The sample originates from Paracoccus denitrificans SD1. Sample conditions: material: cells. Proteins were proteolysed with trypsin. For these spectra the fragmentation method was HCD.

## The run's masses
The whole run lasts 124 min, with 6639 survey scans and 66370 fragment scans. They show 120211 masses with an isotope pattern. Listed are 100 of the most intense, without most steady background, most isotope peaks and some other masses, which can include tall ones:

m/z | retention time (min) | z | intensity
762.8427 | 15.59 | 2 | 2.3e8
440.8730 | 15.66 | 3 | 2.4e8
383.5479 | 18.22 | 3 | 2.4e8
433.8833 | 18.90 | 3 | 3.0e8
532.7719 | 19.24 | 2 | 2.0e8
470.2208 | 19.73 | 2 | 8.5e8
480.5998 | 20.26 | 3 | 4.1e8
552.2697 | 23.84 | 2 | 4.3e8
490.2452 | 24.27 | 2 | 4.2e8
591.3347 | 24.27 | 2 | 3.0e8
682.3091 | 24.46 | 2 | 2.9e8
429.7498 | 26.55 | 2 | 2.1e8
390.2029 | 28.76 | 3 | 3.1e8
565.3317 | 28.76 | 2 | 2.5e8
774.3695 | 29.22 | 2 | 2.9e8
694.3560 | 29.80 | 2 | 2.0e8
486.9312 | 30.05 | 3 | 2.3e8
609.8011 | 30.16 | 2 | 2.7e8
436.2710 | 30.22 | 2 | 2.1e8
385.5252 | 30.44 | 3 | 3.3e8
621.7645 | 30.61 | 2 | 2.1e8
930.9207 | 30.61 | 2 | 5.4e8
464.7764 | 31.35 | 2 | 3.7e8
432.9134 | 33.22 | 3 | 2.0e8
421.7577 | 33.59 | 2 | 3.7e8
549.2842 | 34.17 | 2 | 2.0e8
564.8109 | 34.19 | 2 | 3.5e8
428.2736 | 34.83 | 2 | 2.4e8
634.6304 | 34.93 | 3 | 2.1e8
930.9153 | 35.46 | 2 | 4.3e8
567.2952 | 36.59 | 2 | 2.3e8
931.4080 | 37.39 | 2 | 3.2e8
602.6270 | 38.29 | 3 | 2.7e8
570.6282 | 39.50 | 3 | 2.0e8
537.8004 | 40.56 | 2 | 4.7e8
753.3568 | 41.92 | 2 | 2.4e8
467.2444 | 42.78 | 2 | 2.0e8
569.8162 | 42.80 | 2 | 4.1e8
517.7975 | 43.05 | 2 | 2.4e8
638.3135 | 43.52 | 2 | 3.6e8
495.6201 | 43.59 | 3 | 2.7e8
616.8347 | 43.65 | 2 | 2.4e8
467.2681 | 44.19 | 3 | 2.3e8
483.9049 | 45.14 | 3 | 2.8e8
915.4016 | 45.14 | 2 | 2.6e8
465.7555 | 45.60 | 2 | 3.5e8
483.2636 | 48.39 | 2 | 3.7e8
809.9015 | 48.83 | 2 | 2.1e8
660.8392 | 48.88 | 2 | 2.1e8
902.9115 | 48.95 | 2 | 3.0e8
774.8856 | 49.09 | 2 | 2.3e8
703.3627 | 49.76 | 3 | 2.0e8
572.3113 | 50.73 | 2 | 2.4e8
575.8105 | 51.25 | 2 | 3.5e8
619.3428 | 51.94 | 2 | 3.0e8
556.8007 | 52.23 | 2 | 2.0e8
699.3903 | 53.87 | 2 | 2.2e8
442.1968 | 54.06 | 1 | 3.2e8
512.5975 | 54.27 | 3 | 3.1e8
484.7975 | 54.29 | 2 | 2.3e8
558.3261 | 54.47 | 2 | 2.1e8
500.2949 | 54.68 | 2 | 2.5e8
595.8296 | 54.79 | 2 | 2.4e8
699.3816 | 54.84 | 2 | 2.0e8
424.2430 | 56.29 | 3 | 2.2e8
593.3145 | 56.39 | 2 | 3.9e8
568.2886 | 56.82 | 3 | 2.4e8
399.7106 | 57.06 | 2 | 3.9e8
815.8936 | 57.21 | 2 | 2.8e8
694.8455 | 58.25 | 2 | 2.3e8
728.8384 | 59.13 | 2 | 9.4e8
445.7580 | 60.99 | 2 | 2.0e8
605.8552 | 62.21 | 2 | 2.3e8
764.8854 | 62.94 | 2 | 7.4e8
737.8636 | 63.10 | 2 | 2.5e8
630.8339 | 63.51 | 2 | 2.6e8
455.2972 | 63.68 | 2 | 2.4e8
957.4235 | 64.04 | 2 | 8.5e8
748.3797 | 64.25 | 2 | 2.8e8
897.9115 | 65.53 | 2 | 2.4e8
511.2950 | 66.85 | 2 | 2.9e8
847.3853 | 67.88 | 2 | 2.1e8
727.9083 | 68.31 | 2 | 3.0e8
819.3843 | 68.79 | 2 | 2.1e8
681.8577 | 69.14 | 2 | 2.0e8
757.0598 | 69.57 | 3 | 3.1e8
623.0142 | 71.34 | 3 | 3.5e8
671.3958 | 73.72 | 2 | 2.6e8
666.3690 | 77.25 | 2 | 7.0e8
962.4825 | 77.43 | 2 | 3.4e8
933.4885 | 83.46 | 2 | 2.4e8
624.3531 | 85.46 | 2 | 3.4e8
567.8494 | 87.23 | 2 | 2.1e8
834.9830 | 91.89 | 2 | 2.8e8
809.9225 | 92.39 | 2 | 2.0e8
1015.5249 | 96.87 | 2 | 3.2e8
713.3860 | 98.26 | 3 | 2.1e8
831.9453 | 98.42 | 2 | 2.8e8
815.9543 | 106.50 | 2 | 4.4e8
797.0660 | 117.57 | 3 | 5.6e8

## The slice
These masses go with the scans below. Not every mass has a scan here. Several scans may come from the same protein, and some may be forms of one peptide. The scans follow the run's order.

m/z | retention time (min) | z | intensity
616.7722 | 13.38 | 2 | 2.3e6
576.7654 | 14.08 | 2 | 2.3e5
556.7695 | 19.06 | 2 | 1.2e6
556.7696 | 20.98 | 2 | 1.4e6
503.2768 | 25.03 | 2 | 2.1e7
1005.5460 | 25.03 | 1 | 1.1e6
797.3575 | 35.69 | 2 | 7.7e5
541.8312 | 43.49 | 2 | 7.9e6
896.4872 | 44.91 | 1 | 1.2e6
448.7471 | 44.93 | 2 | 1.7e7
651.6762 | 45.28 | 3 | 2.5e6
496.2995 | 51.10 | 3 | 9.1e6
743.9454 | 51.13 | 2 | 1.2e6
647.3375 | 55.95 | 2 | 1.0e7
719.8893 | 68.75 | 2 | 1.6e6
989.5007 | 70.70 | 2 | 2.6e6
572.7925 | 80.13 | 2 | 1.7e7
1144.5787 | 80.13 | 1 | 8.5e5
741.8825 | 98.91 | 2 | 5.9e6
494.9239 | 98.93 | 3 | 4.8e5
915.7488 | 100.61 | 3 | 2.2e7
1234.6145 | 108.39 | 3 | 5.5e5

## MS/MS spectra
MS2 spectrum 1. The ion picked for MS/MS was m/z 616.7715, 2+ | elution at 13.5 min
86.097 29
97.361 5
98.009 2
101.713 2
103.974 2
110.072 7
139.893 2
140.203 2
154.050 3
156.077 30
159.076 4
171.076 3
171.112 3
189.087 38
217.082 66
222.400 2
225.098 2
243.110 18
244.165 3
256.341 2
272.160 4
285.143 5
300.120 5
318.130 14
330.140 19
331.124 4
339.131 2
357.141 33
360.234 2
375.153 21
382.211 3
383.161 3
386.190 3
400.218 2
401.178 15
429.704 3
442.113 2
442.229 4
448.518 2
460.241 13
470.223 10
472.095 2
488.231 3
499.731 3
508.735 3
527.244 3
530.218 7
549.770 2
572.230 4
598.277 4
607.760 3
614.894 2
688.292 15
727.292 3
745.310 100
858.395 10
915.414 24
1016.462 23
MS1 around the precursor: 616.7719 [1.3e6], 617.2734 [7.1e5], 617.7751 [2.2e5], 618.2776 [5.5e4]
Peptide: SETGIGASEASSH (0.99)
Protein: Cation/acetate symporter ActP (Pden_4211, A1B9T1)
Annotated peaks:
mz,ion
156.077,y1
243.110,y2
330.140,y3
401.178,y4
530.218,y5
688.292,y7
745.310,y8
858.395,y9
429.704,y9^2+
915.414,y10
1016.462,y11
508.735,y11^2+
217.082,b2
318.130,b3
375.153,b4
488.231,b5
225.098,y2-H2O
499.731,y11-H2O^2+
300.120,b3-H2O
357.141,b4-H2O
470.223,b5-H2O
527.244,b6-H2O
598.277,b7-H2O
189.087,a2
460.241,a5
159.076,int. TG
171.112,int. GI
272.160,int. TGI
86.097,L/I immonium
110.072,H immonium

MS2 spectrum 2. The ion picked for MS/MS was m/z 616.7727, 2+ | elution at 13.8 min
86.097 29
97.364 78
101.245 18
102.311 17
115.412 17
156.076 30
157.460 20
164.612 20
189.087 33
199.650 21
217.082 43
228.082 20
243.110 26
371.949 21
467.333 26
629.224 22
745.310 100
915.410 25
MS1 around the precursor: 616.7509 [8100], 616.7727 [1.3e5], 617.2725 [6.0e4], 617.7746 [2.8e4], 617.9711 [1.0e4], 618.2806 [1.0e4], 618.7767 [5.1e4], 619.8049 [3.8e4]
Same precursor as scan 1 and at about the same time. The peaks in common include scan 1's b2, y1, y2, y8 and y10.
Peptide: SETGIGASEASSH (0.90)
Protein: Cation/acetate symporter ActP (Pden_4211, A1B9T1)
Annotated peaks:
mz,ion
156.076,y1
243.110,y2
745.310,y8
915.410,y10
217.082,b2
189.087,a2
86.097,L/I immonium

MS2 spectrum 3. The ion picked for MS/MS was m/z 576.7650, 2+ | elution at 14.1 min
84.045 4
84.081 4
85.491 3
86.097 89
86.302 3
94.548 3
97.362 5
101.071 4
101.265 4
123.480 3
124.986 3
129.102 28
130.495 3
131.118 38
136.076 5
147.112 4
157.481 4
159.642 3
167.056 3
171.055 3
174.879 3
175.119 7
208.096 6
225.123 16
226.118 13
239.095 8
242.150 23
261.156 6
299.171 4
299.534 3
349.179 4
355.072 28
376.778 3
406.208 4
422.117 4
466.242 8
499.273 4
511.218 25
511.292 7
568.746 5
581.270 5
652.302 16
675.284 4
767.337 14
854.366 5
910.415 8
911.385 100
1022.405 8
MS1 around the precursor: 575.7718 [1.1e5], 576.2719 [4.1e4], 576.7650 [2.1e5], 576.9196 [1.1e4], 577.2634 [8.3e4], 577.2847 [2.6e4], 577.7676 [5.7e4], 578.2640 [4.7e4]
Peptide: LQGSDADQYR (0.99)
Protein: Uncharacterized protein (Pden_0681, A1AZU9)
Annotated peaks:
mz,ion
175.119,y1
466.242,y3
581.270,y4
652.302,y5
767.337,y6
854.366,y7
911.385,y8
242.150,b2
299.171,b3
511.218,y9-H2O^2+
225.123,b2-NH3
84.045,Q-NH3 immonium
86.097,L/I immonium
101.071,Q immonium
136.076,Y immonium

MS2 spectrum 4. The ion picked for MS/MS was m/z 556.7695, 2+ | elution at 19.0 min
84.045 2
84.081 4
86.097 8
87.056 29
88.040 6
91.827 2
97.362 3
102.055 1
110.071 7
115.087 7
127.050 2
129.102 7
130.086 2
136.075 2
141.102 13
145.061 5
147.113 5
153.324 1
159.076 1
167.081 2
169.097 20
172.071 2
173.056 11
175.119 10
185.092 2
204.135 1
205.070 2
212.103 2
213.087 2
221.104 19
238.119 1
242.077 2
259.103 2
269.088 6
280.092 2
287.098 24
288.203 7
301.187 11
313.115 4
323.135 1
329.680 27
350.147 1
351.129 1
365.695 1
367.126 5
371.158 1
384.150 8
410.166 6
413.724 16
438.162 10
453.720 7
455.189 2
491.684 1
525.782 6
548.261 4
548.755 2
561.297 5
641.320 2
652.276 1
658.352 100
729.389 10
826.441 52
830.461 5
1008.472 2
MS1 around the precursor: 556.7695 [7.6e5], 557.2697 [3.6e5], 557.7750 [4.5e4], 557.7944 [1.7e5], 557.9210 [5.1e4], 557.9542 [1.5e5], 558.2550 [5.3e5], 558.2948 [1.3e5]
Peptide: N[Deamidated]GNPAPGSELR (0.90); NGN[Deamidated]PAPGSELR (0.05)
The fragments leave the site open.
Protein: Cation/acetate symporter ActP (Pden_4211, A1B9T1)
Annotated peaks, taking the likeliest candidate:
mz,ion
175.119,y1
288.203,y2
561.297,y5
658.352,y6
329.680,y6^2+
729.389,y7
826.441,y8
413.724,y8^2+
173.056,b2
287.098,b3
384.150,b4
455.189,b5
641.320,y6-NH3
269.088,b3-H2O
367.126,b4-NH3
438.162,b5-NH3
88.040,a1
145.061,a2
259.103,a3
548.261,parent-NH3^2+
141.102,int. PA-CO
169.097,int. PA
172.071,int. GN
212.103,int. NP
371.158,int. PGSE
84.045,E-H2O immonium
86.097,L/I immonium
87.056,N immonium
102.055,E immonium

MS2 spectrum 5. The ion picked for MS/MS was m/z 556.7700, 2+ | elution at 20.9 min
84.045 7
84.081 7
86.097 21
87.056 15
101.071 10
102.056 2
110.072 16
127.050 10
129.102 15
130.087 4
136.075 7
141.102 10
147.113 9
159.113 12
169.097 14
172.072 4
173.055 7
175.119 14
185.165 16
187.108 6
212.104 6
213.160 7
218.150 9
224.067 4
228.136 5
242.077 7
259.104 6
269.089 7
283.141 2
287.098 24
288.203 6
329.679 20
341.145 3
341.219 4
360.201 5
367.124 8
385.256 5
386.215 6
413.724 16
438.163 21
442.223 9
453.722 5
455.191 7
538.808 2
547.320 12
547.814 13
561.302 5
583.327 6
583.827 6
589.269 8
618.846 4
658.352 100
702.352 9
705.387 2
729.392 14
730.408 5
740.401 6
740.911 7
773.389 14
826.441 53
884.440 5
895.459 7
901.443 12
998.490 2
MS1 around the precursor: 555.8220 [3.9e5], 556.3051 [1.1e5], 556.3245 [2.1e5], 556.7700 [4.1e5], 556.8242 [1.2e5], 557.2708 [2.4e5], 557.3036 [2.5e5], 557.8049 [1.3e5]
The same precursor as scan 4, but 2 min later. Shared peaks include scan 4's y1, y2, y5, y6, y6^2+, y7, y8 and y8^2+.
Peptide: N[Deamidated]GNPAPGSELR (0.65); NGN[Deamidated]PAPGSELR (0.30)
The fragments leave the site open.
Protein: Cation/acetate symporter ActP (Pden_4211, A1B9T1)
Annotated peaks, taking the likeliest candidate:
mz,ion
175.119,y1
288.203,y2
561.302,y5
658.352,y6
329.679,y6^2+
729.392,y7
826.441,y8
413.724,y8^2+
173.055,b2
287.098,b3
455.191,b5
269.089,b3-H2O
367.124,b4-NH3
438.163,b5-NH3
259.104,a3
141.102,int. PA-CO
169.097,int. PA
172.072,int. GN
212.104,int. NP
283.141,int. NPA
84.045,E-H2O immonium
86.097,L/I immonium
87.056,N immonium
102.056,E immonium

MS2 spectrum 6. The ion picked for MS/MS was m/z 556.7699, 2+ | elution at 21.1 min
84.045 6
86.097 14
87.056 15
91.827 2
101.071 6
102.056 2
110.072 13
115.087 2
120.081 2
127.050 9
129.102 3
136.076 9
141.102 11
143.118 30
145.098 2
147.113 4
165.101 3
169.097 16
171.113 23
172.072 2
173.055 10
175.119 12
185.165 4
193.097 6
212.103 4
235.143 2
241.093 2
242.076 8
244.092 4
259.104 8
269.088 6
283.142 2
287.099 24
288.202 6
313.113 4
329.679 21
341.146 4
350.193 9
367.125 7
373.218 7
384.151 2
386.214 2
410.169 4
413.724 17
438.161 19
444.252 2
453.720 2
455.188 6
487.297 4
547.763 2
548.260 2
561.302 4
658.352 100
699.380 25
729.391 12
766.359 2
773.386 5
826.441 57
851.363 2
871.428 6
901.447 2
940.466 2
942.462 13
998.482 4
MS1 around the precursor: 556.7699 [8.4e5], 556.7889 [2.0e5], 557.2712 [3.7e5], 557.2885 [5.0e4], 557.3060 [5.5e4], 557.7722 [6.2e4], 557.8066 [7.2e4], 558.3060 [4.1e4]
The same precursor as scan 4, but 2 min later. The peaks in common include that scan's y1, y2, y5, y6, y6^2+, y7, y8 and y8^2+.
Peptide: N[Deamidated]GNPAPGSELR (0.80); NGN[Deamidated]PAPGSELR (0.15)
The fragments leave the site open.
Protein: Cation/acetate symporter ActP (Pden_4211, A1B9T1)
Annotated peaks, taking the likeliest candidate:
mz,ion
175.119,y1
288.202,y2
561.302,y5
658.352,y6
329.679,y6^2+
729.391,y7
826.441,y8
413.724,y8^2+
173.055,b2
287.099,b3
384.151,b4
455.188,b5
269.088,b3-H2O
367.125,b4-NH3
438.161,b5-NH3
259.104,a3
547.763,parent-H2O^2+
548.260,parent-NH3^2+
141.102,int. PA-CO
169.097,int. PA
172.072,int. GN
212.103,int. NP
283.142,int. NPA
84.045,E-H2O immonium
86.097,L/I immonium
87.056,N immonium
102.056,E immonium

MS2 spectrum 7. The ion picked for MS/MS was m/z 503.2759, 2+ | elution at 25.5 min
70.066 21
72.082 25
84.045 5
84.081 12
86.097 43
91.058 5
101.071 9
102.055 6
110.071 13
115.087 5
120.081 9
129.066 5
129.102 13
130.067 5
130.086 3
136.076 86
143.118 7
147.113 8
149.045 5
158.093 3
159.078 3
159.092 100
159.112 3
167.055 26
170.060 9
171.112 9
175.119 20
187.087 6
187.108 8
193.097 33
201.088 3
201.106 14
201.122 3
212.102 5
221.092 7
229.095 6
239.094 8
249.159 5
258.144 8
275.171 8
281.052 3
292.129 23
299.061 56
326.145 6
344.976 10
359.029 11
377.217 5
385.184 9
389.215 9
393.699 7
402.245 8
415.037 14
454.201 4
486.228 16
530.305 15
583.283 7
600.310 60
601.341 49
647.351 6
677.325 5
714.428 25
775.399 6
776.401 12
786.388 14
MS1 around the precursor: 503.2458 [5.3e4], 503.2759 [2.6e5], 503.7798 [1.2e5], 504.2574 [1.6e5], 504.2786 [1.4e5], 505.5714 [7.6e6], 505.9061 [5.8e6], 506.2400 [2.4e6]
Peptide: AGYLAQQVR (0.99)
Protein: Cation/acetate symporter ActP (Pden_4211, A1B9T1)
Annotated peaks:
mz,ion
175.119,y1
402.245,y3
530.305,y4
601.341,y5
714.428,y6
129.066,b2
292.129,b3
158.093,y1-NH3
101.071,a2
72.082,V immonium
84.045,Q-NH3 immonium
86.097,L/I immonium
136.076,Y immonium

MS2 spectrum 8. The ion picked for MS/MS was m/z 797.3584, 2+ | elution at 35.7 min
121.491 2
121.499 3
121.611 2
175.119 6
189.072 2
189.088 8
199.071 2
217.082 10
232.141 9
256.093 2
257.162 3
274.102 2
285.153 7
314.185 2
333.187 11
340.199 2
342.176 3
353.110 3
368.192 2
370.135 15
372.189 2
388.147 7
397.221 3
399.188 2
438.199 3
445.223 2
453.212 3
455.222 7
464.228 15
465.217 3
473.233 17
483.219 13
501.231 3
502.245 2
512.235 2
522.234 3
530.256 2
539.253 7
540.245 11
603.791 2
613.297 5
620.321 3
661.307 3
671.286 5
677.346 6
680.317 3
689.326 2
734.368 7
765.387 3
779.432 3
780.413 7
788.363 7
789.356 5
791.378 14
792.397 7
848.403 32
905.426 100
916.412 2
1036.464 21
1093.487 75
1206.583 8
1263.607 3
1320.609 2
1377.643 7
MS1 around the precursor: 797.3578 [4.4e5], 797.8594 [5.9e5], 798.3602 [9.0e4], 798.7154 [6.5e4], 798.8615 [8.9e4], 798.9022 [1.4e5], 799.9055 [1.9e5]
Peptide: SEGGGLGMGGGGGGVMTGR (0.99)
Protein: Protein-export membrane protein SecG (Pden_3712, A1B8D5)
Annotated peaks:
mz,ion
175.119,y1
232.141,y2
333.187,y3
464.228,y4
620.321,y6
677.346,y7
734.368,y8
791.378,y9
848.403,y10
905.426,y11
453.212,y11^2+
1036.464,y12
1093.487,y13
1206.583,y14
603.791,y14^2+
1263.607,y15
1320.609,y16
1377.643,y17
689.326,y17^2+
217.082,b2
274.102,b3
388.147,b5
501.231,b6
680.317,y17-H2O^2+
199.071,b2-H2O
256.093,b3-H2O
370.135,b5-H2O
483.219,b6-H2O
540.245,b7-H2O
671.286,b8-H2O
189.088,a2
473.233,a6
788.363,parent-H2O^2+
285.153,int. GGGL

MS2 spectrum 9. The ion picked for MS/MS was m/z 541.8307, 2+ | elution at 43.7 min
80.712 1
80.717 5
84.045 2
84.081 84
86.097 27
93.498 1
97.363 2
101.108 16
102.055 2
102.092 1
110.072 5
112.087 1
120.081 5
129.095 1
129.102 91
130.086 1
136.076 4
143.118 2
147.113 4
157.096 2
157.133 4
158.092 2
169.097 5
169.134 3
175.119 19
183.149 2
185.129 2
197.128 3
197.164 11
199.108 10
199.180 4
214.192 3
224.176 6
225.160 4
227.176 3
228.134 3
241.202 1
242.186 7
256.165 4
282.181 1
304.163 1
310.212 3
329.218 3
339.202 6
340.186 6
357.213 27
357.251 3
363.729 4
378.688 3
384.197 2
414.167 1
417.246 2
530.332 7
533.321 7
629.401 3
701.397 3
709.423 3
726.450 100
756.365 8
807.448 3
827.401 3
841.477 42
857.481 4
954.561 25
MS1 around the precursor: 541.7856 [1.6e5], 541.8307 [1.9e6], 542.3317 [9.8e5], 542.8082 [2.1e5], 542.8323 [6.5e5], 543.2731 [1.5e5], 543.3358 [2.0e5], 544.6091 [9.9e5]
Peptide: KLDPVLLER (0.99)
Protein: Alcohol dehydrogenase, zinc-binding domain protein (Pden_1389, A1B1U6)
Annotated peaks:
mz,ion
175.119,y1
304.163,y2
417.246,y3
530.332,y4
629.401,y5
726.450,y6
363.729,y6^2+
841.477,y7
954.561,y8
242.186,b2
357.213,b3
158.092,y1-NH3
709.423,y6-NH3
224.176,b2-H2O
225.160,b2-NH3
339.202,b3-H2O
340.186,b3-NH3
101.108,a1
214.192,a2
329.218,a3
533.321,parent-NH3^2+
169.134,int. PV-CO
197.128,int. PV
199.180,int. LL-CO
227.176,int. LL
310.212,int. PVL
84.045,E-H2O immonium
84.081,K-NH3 immonium
86.097,L/I immonium
102.055,E immonium
112.087,R-NH3 immonium

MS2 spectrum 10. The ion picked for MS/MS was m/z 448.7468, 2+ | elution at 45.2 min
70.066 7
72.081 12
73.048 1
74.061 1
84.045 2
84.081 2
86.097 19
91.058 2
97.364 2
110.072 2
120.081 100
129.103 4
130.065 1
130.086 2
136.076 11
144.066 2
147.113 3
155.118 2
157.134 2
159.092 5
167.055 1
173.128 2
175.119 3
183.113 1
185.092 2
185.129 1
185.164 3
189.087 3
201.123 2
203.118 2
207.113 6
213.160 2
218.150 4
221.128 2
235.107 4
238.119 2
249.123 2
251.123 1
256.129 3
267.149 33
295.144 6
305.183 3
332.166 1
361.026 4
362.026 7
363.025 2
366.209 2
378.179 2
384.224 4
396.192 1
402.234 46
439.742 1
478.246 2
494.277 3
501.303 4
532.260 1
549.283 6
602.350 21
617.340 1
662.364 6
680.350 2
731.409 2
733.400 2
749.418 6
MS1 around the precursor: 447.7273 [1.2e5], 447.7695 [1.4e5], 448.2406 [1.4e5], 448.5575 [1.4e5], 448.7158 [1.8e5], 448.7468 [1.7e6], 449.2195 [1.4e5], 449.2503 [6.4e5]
Peptide: FFTVPSAK (0.99)
Protein: Cation/acetate symporter ActP (Pden_4211, A1B9T1)
Annotated peaks:
mz,ion
147.113,y1
218.150,y2
305.183,y3
402.234,y4
501.303,y5
602.350,y6
749.418,y7
295.144,b2
396.192,b3
129.103,y1-H2O
130.086,y1-NH3
201.123,y2-NH3
384.224,y4-H2O
731.409,y7-H2O
366.209,y7-H2O^2+
378.179,b3-H2O
267.149,a2
439.742,parent-H2O^2+
185.092,int. PS
221.128,int. FT-CO
238.119,int. PSA-H2O
249.123,int. FT
256.129,int. PSA
70.066,P immonium
72.081,V immonium
74.061,T immonium
84.081,K-NH3 immonium
120.081,F immonium

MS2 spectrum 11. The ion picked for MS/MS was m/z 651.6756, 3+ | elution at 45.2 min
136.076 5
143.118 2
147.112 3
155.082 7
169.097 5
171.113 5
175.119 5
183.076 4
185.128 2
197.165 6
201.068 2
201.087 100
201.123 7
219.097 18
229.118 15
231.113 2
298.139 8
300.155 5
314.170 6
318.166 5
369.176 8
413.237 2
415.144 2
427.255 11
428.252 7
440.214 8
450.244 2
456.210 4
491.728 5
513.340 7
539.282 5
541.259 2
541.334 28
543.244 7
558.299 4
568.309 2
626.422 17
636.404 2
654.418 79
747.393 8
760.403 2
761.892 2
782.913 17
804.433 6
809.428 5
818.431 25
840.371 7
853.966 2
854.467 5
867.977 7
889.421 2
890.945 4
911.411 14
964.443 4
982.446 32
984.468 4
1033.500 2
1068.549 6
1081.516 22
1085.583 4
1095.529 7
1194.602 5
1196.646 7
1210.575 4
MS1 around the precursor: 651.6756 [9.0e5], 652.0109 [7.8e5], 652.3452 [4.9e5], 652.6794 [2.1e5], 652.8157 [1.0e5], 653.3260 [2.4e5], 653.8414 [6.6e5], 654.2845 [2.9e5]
Peptide: unknown

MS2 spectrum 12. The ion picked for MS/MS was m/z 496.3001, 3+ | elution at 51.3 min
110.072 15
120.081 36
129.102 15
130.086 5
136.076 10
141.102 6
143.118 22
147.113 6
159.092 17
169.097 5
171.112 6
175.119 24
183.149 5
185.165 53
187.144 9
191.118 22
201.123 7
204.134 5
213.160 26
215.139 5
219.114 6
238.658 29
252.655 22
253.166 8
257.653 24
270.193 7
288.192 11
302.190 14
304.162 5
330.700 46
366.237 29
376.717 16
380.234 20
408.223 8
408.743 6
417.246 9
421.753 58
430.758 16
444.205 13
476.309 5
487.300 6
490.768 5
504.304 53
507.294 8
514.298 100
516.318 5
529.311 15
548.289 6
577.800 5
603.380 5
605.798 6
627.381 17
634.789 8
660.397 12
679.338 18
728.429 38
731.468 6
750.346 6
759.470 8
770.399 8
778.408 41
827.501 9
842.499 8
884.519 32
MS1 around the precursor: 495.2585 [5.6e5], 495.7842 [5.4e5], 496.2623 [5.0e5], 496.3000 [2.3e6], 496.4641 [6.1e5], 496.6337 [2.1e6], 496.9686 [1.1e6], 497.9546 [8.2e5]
Peptide: LRPHVGVTLPLER (0.99)
Protein: Alcohol dehydrogenase, zinc-binding domain protein (Pden_1389, A1B1U6)
Annotated peaks:
mz,ion
175.119,y1
304.162,y2
417.246,y3
514.298,y4
257.653,y4^2+
627.381,y5
728.429,y6
827.501,y7
884.519,y8
270.193,b2
504.304,b4
252.655,b4^2+
302.190,b5^2+
660.397,b6
330.700,b6^2+
380.234,b7^2+
430.758,b8^2+
487.300,b9^2+
253.166,b2-NH3
842.499,b8-H2O
421.753,b8-H2O^2+
476.309,a4
187.144,int. TL-CO
201.123,int. VT
215.139,int. TL
110.072,H immonium

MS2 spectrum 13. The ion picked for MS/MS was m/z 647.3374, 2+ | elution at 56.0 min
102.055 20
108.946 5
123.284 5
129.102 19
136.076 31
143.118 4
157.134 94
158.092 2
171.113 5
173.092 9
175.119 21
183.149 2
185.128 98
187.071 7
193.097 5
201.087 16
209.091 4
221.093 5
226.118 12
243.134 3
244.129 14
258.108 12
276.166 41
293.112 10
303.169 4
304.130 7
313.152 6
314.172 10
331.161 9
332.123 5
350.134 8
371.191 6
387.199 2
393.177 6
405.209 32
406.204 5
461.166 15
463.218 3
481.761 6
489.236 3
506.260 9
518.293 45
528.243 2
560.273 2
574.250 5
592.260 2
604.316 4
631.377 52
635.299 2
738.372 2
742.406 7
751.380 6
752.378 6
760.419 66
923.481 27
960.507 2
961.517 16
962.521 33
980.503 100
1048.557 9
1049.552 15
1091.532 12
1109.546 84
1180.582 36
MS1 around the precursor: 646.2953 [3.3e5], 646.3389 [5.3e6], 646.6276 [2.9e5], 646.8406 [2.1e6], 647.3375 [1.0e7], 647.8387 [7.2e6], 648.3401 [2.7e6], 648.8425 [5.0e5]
Peptide: LAEGYELLETR (0.99)
Protein: Alcohol dehydrogenase, zinc-binding domain protein (Pden_1389, A1B1U6)
Annotated peaks:
mz,ion
175.119,y1
276.166,y2
405.209,y3
518.293,y4
631.377,y5
760.419,y6
923.481,y7
980.503,y8
1109.546,y9
1180.582,y10
185.128,b2
314.172,b3
371.191,b4
158.092,y1-NH3
387.199,y3-H2O
742.406,y6-H2O
1091.532,y9-H2O
157.134,a2
173.092,int. AE-CO
187.071,int. EG
193.097,int. GY-CO
201.087,int. AE
221.093,int. GY
243.134,int. EL
258.108,int. AEG
293.112,int. YE
332.123,int. EGY-H2O
350.134,int. EGY
463.218,int. GYEL
102.055,E immonium
136.076,Y immonium

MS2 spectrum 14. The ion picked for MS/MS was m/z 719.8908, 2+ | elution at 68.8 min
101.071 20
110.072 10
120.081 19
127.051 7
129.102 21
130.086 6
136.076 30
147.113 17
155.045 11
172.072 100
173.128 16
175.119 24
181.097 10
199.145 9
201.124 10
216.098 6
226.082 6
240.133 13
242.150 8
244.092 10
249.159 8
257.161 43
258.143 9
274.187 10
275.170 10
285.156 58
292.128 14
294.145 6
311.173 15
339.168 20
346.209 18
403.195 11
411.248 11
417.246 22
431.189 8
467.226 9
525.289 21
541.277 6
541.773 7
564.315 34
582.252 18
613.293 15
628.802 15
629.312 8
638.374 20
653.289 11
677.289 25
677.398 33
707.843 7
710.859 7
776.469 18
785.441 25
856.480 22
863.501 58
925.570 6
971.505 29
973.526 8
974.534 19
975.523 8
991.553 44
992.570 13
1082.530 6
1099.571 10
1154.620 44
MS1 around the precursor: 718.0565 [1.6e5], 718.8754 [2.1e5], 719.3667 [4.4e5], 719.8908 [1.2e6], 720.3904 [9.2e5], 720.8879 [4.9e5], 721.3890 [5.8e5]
Peptide: GNIYQSVIFAAQK (0.99)
Protein: Tetracyclin repressor-like C-terminal domain-containing protein (Pden_4026, A1B998)
Annotated peaks:
mz,ion
147.113,y1
275.170,y2
346.209,y3
417.246,y4
564.315,y5
677.398,y6
776.469,y7
863.501,y8
991.553,y9
1154.620,y10
172.072,b2
285.156,b3
129.102,y1-H2O
130.086,y1-NH3
258.143,y2-NH3
974.534,y9-NH3
155.045,b2-NH3
431.189,b4-NH3
257.161,a3
216.098,int. QS
292.128,int. YQ
101.071,Q immonium
120.081,F immonium
136.076,Y immonium

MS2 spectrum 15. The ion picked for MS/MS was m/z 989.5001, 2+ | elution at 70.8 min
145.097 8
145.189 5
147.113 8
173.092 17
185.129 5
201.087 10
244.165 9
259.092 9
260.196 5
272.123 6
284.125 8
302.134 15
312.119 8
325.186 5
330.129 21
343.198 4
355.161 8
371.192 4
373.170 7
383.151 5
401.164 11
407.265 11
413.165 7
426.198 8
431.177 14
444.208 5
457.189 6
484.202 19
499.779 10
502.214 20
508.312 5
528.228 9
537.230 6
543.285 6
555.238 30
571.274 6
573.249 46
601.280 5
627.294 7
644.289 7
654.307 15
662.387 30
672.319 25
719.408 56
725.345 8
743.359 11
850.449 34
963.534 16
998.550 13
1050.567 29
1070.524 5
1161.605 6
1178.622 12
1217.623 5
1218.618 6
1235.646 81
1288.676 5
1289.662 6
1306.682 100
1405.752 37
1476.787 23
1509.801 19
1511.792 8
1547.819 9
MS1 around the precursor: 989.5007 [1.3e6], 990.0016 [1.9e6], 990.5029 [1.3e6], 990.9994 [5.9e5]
Peptide: TAEEAAVAGQSIMGPGTFIK (0.99)
Protein: Cation/acetate symporter ActP (Pden_4211, A1B9T1)
Annotated peaks:
mz,ion
147.113,y1
260.196,y2
407.265,y3
508.312,y4
662.387,y6
719.408,y7
850.449,y8
963.534,y9
1050.567,y10
1178.622,y11
1235.646,y12
1306.682,y13
1405.752,y14
1476.787,y15
1547.819,y16
173.092,b2
302.134,b3
431.177,b4
502.214,b5
573.249,b6
672.319,b7
743.359,b8
1161.605,y11-NH3
1218.618,y12-NH3
1288.676,y13-H2O
1289.662,y13-NH3
284.125,b3-H2O
413.165,b4-H2O
484.202,b5-H2O
555.238,b6-H2O
654.307,b7-H2O
725.345,b8-H2O
145.097,a2
201.087,int. AE
259.092,int. EE
272.123,int. EAA
312.119,int. AEE-H2O
330.129,int. AEE
371.192,int. EAAV
401.164,int. AEEA

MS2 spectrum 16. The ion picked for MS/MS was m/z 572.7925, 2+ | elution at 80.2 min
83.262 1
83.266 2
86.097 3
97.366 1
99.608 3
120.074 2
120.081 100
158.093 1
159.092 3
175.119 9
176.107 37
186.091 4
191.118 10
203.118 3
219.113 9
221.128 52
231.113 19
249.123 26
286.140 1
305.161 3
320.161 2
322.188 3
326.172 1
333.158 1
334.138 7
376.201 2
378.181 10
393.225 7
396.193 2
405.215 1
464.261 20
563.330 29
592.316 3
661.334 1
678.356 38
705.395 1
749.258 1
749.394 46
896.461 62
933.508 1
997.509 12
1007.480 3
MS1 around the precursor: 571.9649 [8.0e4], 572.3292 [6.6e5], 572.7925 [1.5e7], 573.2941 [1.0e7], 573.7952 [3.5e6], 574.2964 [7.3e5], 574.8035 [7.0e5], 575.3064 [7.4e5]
Peptide: FTFADVAAFR (0.99)
Protein: Cation/acetate symporter ActP (Pden_4211, A1B9T1)
Annotated peaks:
mz,ion
175.119,y1
322.188,y2
393.225,y3
464.261,y4
563.330,y5
678.356,y6
749.394,y7
896.461,y8
997.509,y9
249.123,b2
396.193,b3
158.093,y1-NH3
305.161,y2-NH3
376.201,y3-NH3
661.334,y6-NH3
231.113,b2-H2O
378.181,b3-H2O
221.128,a2
191.118,int. FA-CO
219.113,int. FA
286.140,int. ADV
320.161,int. TFA
334.138,int. FAD
120.081,F immonium

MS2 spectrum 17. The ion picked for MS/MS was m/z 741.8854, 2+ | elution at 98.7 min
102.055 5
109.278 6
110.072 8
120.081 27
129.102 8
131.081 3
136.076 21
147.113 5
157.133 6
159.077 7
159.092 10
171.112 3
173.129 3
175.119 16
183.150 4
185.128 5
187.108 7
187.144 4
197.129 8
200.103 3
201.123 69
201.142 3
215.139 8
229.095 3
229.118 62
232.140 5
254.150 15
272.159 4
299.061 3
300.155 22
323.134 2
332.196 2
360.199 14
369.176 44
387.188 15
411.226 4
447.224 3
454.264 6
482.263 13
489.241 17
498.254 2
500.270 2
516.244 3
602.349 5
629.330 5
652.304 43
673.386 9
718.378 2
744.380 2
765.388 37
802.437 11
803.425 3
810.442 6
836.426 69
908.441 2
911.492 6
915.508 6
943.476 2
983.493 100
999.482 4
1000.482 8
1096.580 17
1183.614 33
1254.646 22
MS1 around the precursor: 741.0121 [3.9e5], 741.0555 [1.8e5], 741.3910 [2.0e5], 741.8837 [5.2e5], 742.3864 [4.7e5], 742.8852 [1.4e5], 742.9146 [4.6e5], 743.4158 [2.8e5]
Peptide: DIASLFALYEQGR (0.99)
Protein: Alcohol dehydrogenase, zinc-binding domain protein (Pden_1389, A1B1U6)
Annotated peaks:
mz,ion
175.119,y1
232.140,y2
360.199,y3
489.241,y4
652.304,y5
765.388,y6
836.426,y7
983.493,y8
1096.580,y9
1183.614,y10
1254.646,y11
229.118,b2
300.155,b3
387.188,b4
500.270,b5
718.378,b7
369.176,b4-H2O
482.263,b5-H2O
629.330,b6-H2O
201.123,a2
272.159,a3
131.081,int. AS-CO
157.133,int. IA-CO
159.077,int. AS
185.128,int. IA
332.196,int. LFA
102.055,E immonium
120.081,F immonium
136.076,Y immonium

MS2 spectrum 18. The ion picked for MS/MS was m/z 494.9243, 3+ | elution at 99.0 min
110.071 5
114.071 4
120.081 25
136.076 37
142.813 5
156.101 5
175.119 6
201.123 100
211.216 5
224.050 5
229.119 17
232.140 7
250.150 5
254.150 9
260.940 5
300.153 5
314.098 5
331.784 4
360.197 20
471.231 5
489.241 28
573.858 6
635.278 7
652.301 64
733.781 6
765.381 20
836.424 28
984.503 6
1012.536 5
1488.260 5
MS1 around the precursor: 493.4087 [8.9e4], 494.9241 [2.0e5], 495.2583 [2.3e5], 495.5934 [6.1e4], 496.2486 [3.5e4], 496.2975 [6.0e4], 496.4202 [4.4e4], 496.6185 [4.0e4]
The same neutral mass as scan 17, in a different charge state and at about the same time. Recurring here: that scan's b3, y1, y2, y3, y4, y5, y6 and y7.
Peptide: DIASLFALYEQGR (0.99)
Protein: Alcohol dehydrogenase, zinc-binding domain protein (Pden_1389, A1B1U6)
Annotated peaks:
mz,ion
175.119,y1
232.140,y2
360.197,y3
489.241,y4
652.301,y5
765.381,y6
836.424,y7
229.119,b2
300.153,b3
471.231,y4-H2O
635.278,y5-NH3
201.123,a2
120.081,F immonium
136.076,Y immonium

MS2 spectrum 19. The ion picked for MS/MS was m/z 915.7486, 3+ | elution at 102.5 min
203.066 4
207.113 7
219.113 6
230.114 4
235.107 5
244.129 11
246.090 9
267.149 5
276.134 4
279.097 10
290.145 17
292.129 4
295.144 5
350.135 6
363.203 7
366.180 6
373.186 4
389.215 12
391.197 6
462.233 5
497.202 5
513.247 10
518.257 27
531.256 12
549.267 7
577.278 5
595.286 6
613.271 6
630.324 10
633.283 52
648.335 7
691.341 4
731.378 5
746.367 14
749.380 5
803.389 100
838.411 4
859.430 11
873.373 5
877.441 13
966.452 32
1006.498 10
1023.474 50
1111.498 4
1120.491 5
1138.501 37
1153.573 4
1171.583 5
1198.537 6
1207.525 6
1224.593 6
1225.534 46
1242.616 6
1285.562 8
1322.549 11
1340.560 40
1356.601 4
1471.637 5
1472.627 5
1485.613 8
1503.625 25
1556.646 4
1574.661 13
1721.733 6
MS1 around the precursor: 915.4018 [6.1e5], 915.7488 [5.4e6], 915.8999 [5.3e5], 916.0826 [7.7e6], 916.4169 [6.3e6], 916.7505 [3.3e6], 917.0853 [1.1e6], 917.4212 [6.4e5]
Peptide: not identified

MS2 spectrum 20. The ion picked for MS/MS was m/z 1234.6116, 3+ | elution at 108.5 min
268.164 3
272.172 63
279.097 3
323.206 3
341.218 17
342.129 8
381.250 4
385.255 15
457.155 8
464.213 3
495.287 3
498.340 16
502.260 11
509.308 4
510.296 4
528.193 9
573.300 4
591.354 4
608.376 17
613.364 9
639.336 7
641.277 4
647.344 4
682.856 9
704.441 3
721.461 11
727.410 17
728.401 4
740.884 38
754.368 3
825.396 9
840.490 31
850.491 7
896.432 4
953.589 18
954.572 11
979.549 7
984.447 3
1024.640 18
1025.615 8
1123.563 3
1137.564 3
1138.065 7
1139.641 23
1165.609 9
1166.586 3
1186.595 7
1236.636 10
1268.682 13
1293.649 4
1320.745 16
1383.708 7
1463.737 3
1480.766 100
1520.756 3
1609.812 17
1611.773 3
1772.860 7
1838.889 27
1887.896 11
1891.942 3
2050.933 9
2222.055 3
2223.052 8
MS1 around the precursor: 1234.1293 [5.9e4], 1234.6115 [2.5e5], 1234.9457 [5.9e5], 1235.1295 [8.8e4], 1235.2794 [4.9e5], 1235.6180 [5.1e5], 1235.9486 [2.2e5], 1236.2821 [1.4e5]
Peptide: no peptide assigned

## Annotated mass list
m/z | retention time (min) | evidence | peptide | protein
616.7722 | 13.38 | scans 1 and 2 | SETGIGASEASSH | Cation/acetate symporter ActP (A1B9T1)
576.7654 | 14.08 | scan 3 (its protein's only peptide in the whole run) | LQGSDADQYR | Uncharacterized protein (A1AZU9) (rests on one peptide)
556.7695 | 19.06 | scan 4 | N[Deamidated]GNPAPGSELR (site uncertain) | Cation/acetate symporter ActP (A1B9T1)
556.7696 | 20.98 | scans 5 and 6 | N[Deamidated]GNPAPGSELR (site uncertain) | Cation/acetate symporter ActP (A1B9T1)
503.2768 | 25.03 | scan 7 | AGYLAQQVR | Cation/acetate symporter ActP (A1B9T1)
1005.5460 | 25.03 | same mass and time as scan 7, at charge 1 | AGYLAQQVR | Cation/acetate symporter ActP (A1B9T1)
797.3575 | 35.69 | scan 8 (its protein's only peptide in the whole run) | SEGGGLGMGGGGGGVMTGR | Protein-export membrane protein SecG (A1B8D5) (rests on one peptide)
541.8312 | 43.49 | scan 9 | KLDPVLLER | Alcohol dehydrogenase, zinc-binding domain protein (A1B1U6)
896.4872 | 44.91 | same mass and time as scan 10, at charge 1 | FFTVPSAK | Cation/acetate symporter ActP (A1B9T1)
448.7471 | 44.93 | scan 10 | FFTVPSAK | Cation/acetate symporter ActP (A1B9T1)
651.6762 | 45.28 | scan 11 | unassigned | -
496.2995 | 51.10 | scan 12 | LRPHVGVTLPLER | Alcohol dehydrogenase, zinc-binding domain protein (A1B1U6)
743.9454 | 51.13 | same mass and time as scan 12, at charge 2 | LRPHVGVTLPLER | Alcohol dehydrogenase, zinc-binding domain protein (A1B1U6)
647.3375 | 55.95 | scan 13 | LAEGYELLETR | Alcohol dehydrogenase, zinc-binding domain protein (A1B1U6)
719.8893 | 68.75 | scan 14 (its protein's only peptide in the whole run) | GNIYQSVIFAAQK | Tetracyclin repressor-like C-terminal domain-containing protein (A1B998) (rests on one peptide)
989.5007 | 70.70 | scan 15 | TAEEAAVAGQSIMGPGTFIK | Cation/acetate symporter ActP (A1B9T1)
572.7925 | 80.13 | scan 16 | FTFADVAAFR | Cation/acetate symporter ActP (A1B9T1)
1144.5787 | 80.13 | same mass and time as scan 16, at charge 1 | FTFADVAAFR | Cation/acetate symporter ActP (A1B9T1)
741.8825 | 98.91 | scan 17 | DIASLFALYEQGR | Alcohol dehydrogenase, zinc-binding domain protein (A1B1U6)
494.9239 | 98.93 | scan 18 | DIASLFALYEQGR | Alcohol dehydrogenase, zinc-binding domain protein (A1B1U6)
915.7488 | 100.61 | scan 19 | unassigned | -
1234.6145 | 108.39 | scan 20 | unassigned | -

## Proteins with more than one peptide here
- Scans 1, 2, 4, 5, 6, 7, 10, 15 and 16: 6 peptides of Cation/acetate symporter ActP (Pden_4211, A1B9T1). These scans cover residues 135-144, 259-278, 304-311, 413-423 and 550-571 of its 571 residues.
- Scans 9, 12, 13, 17 and 18: 4 peptides of Alcohol dehydrogenase, zinc-binding domain protein (Pden_1389, A1B1U6). These scans cover residues 267-312 of its 322 residues.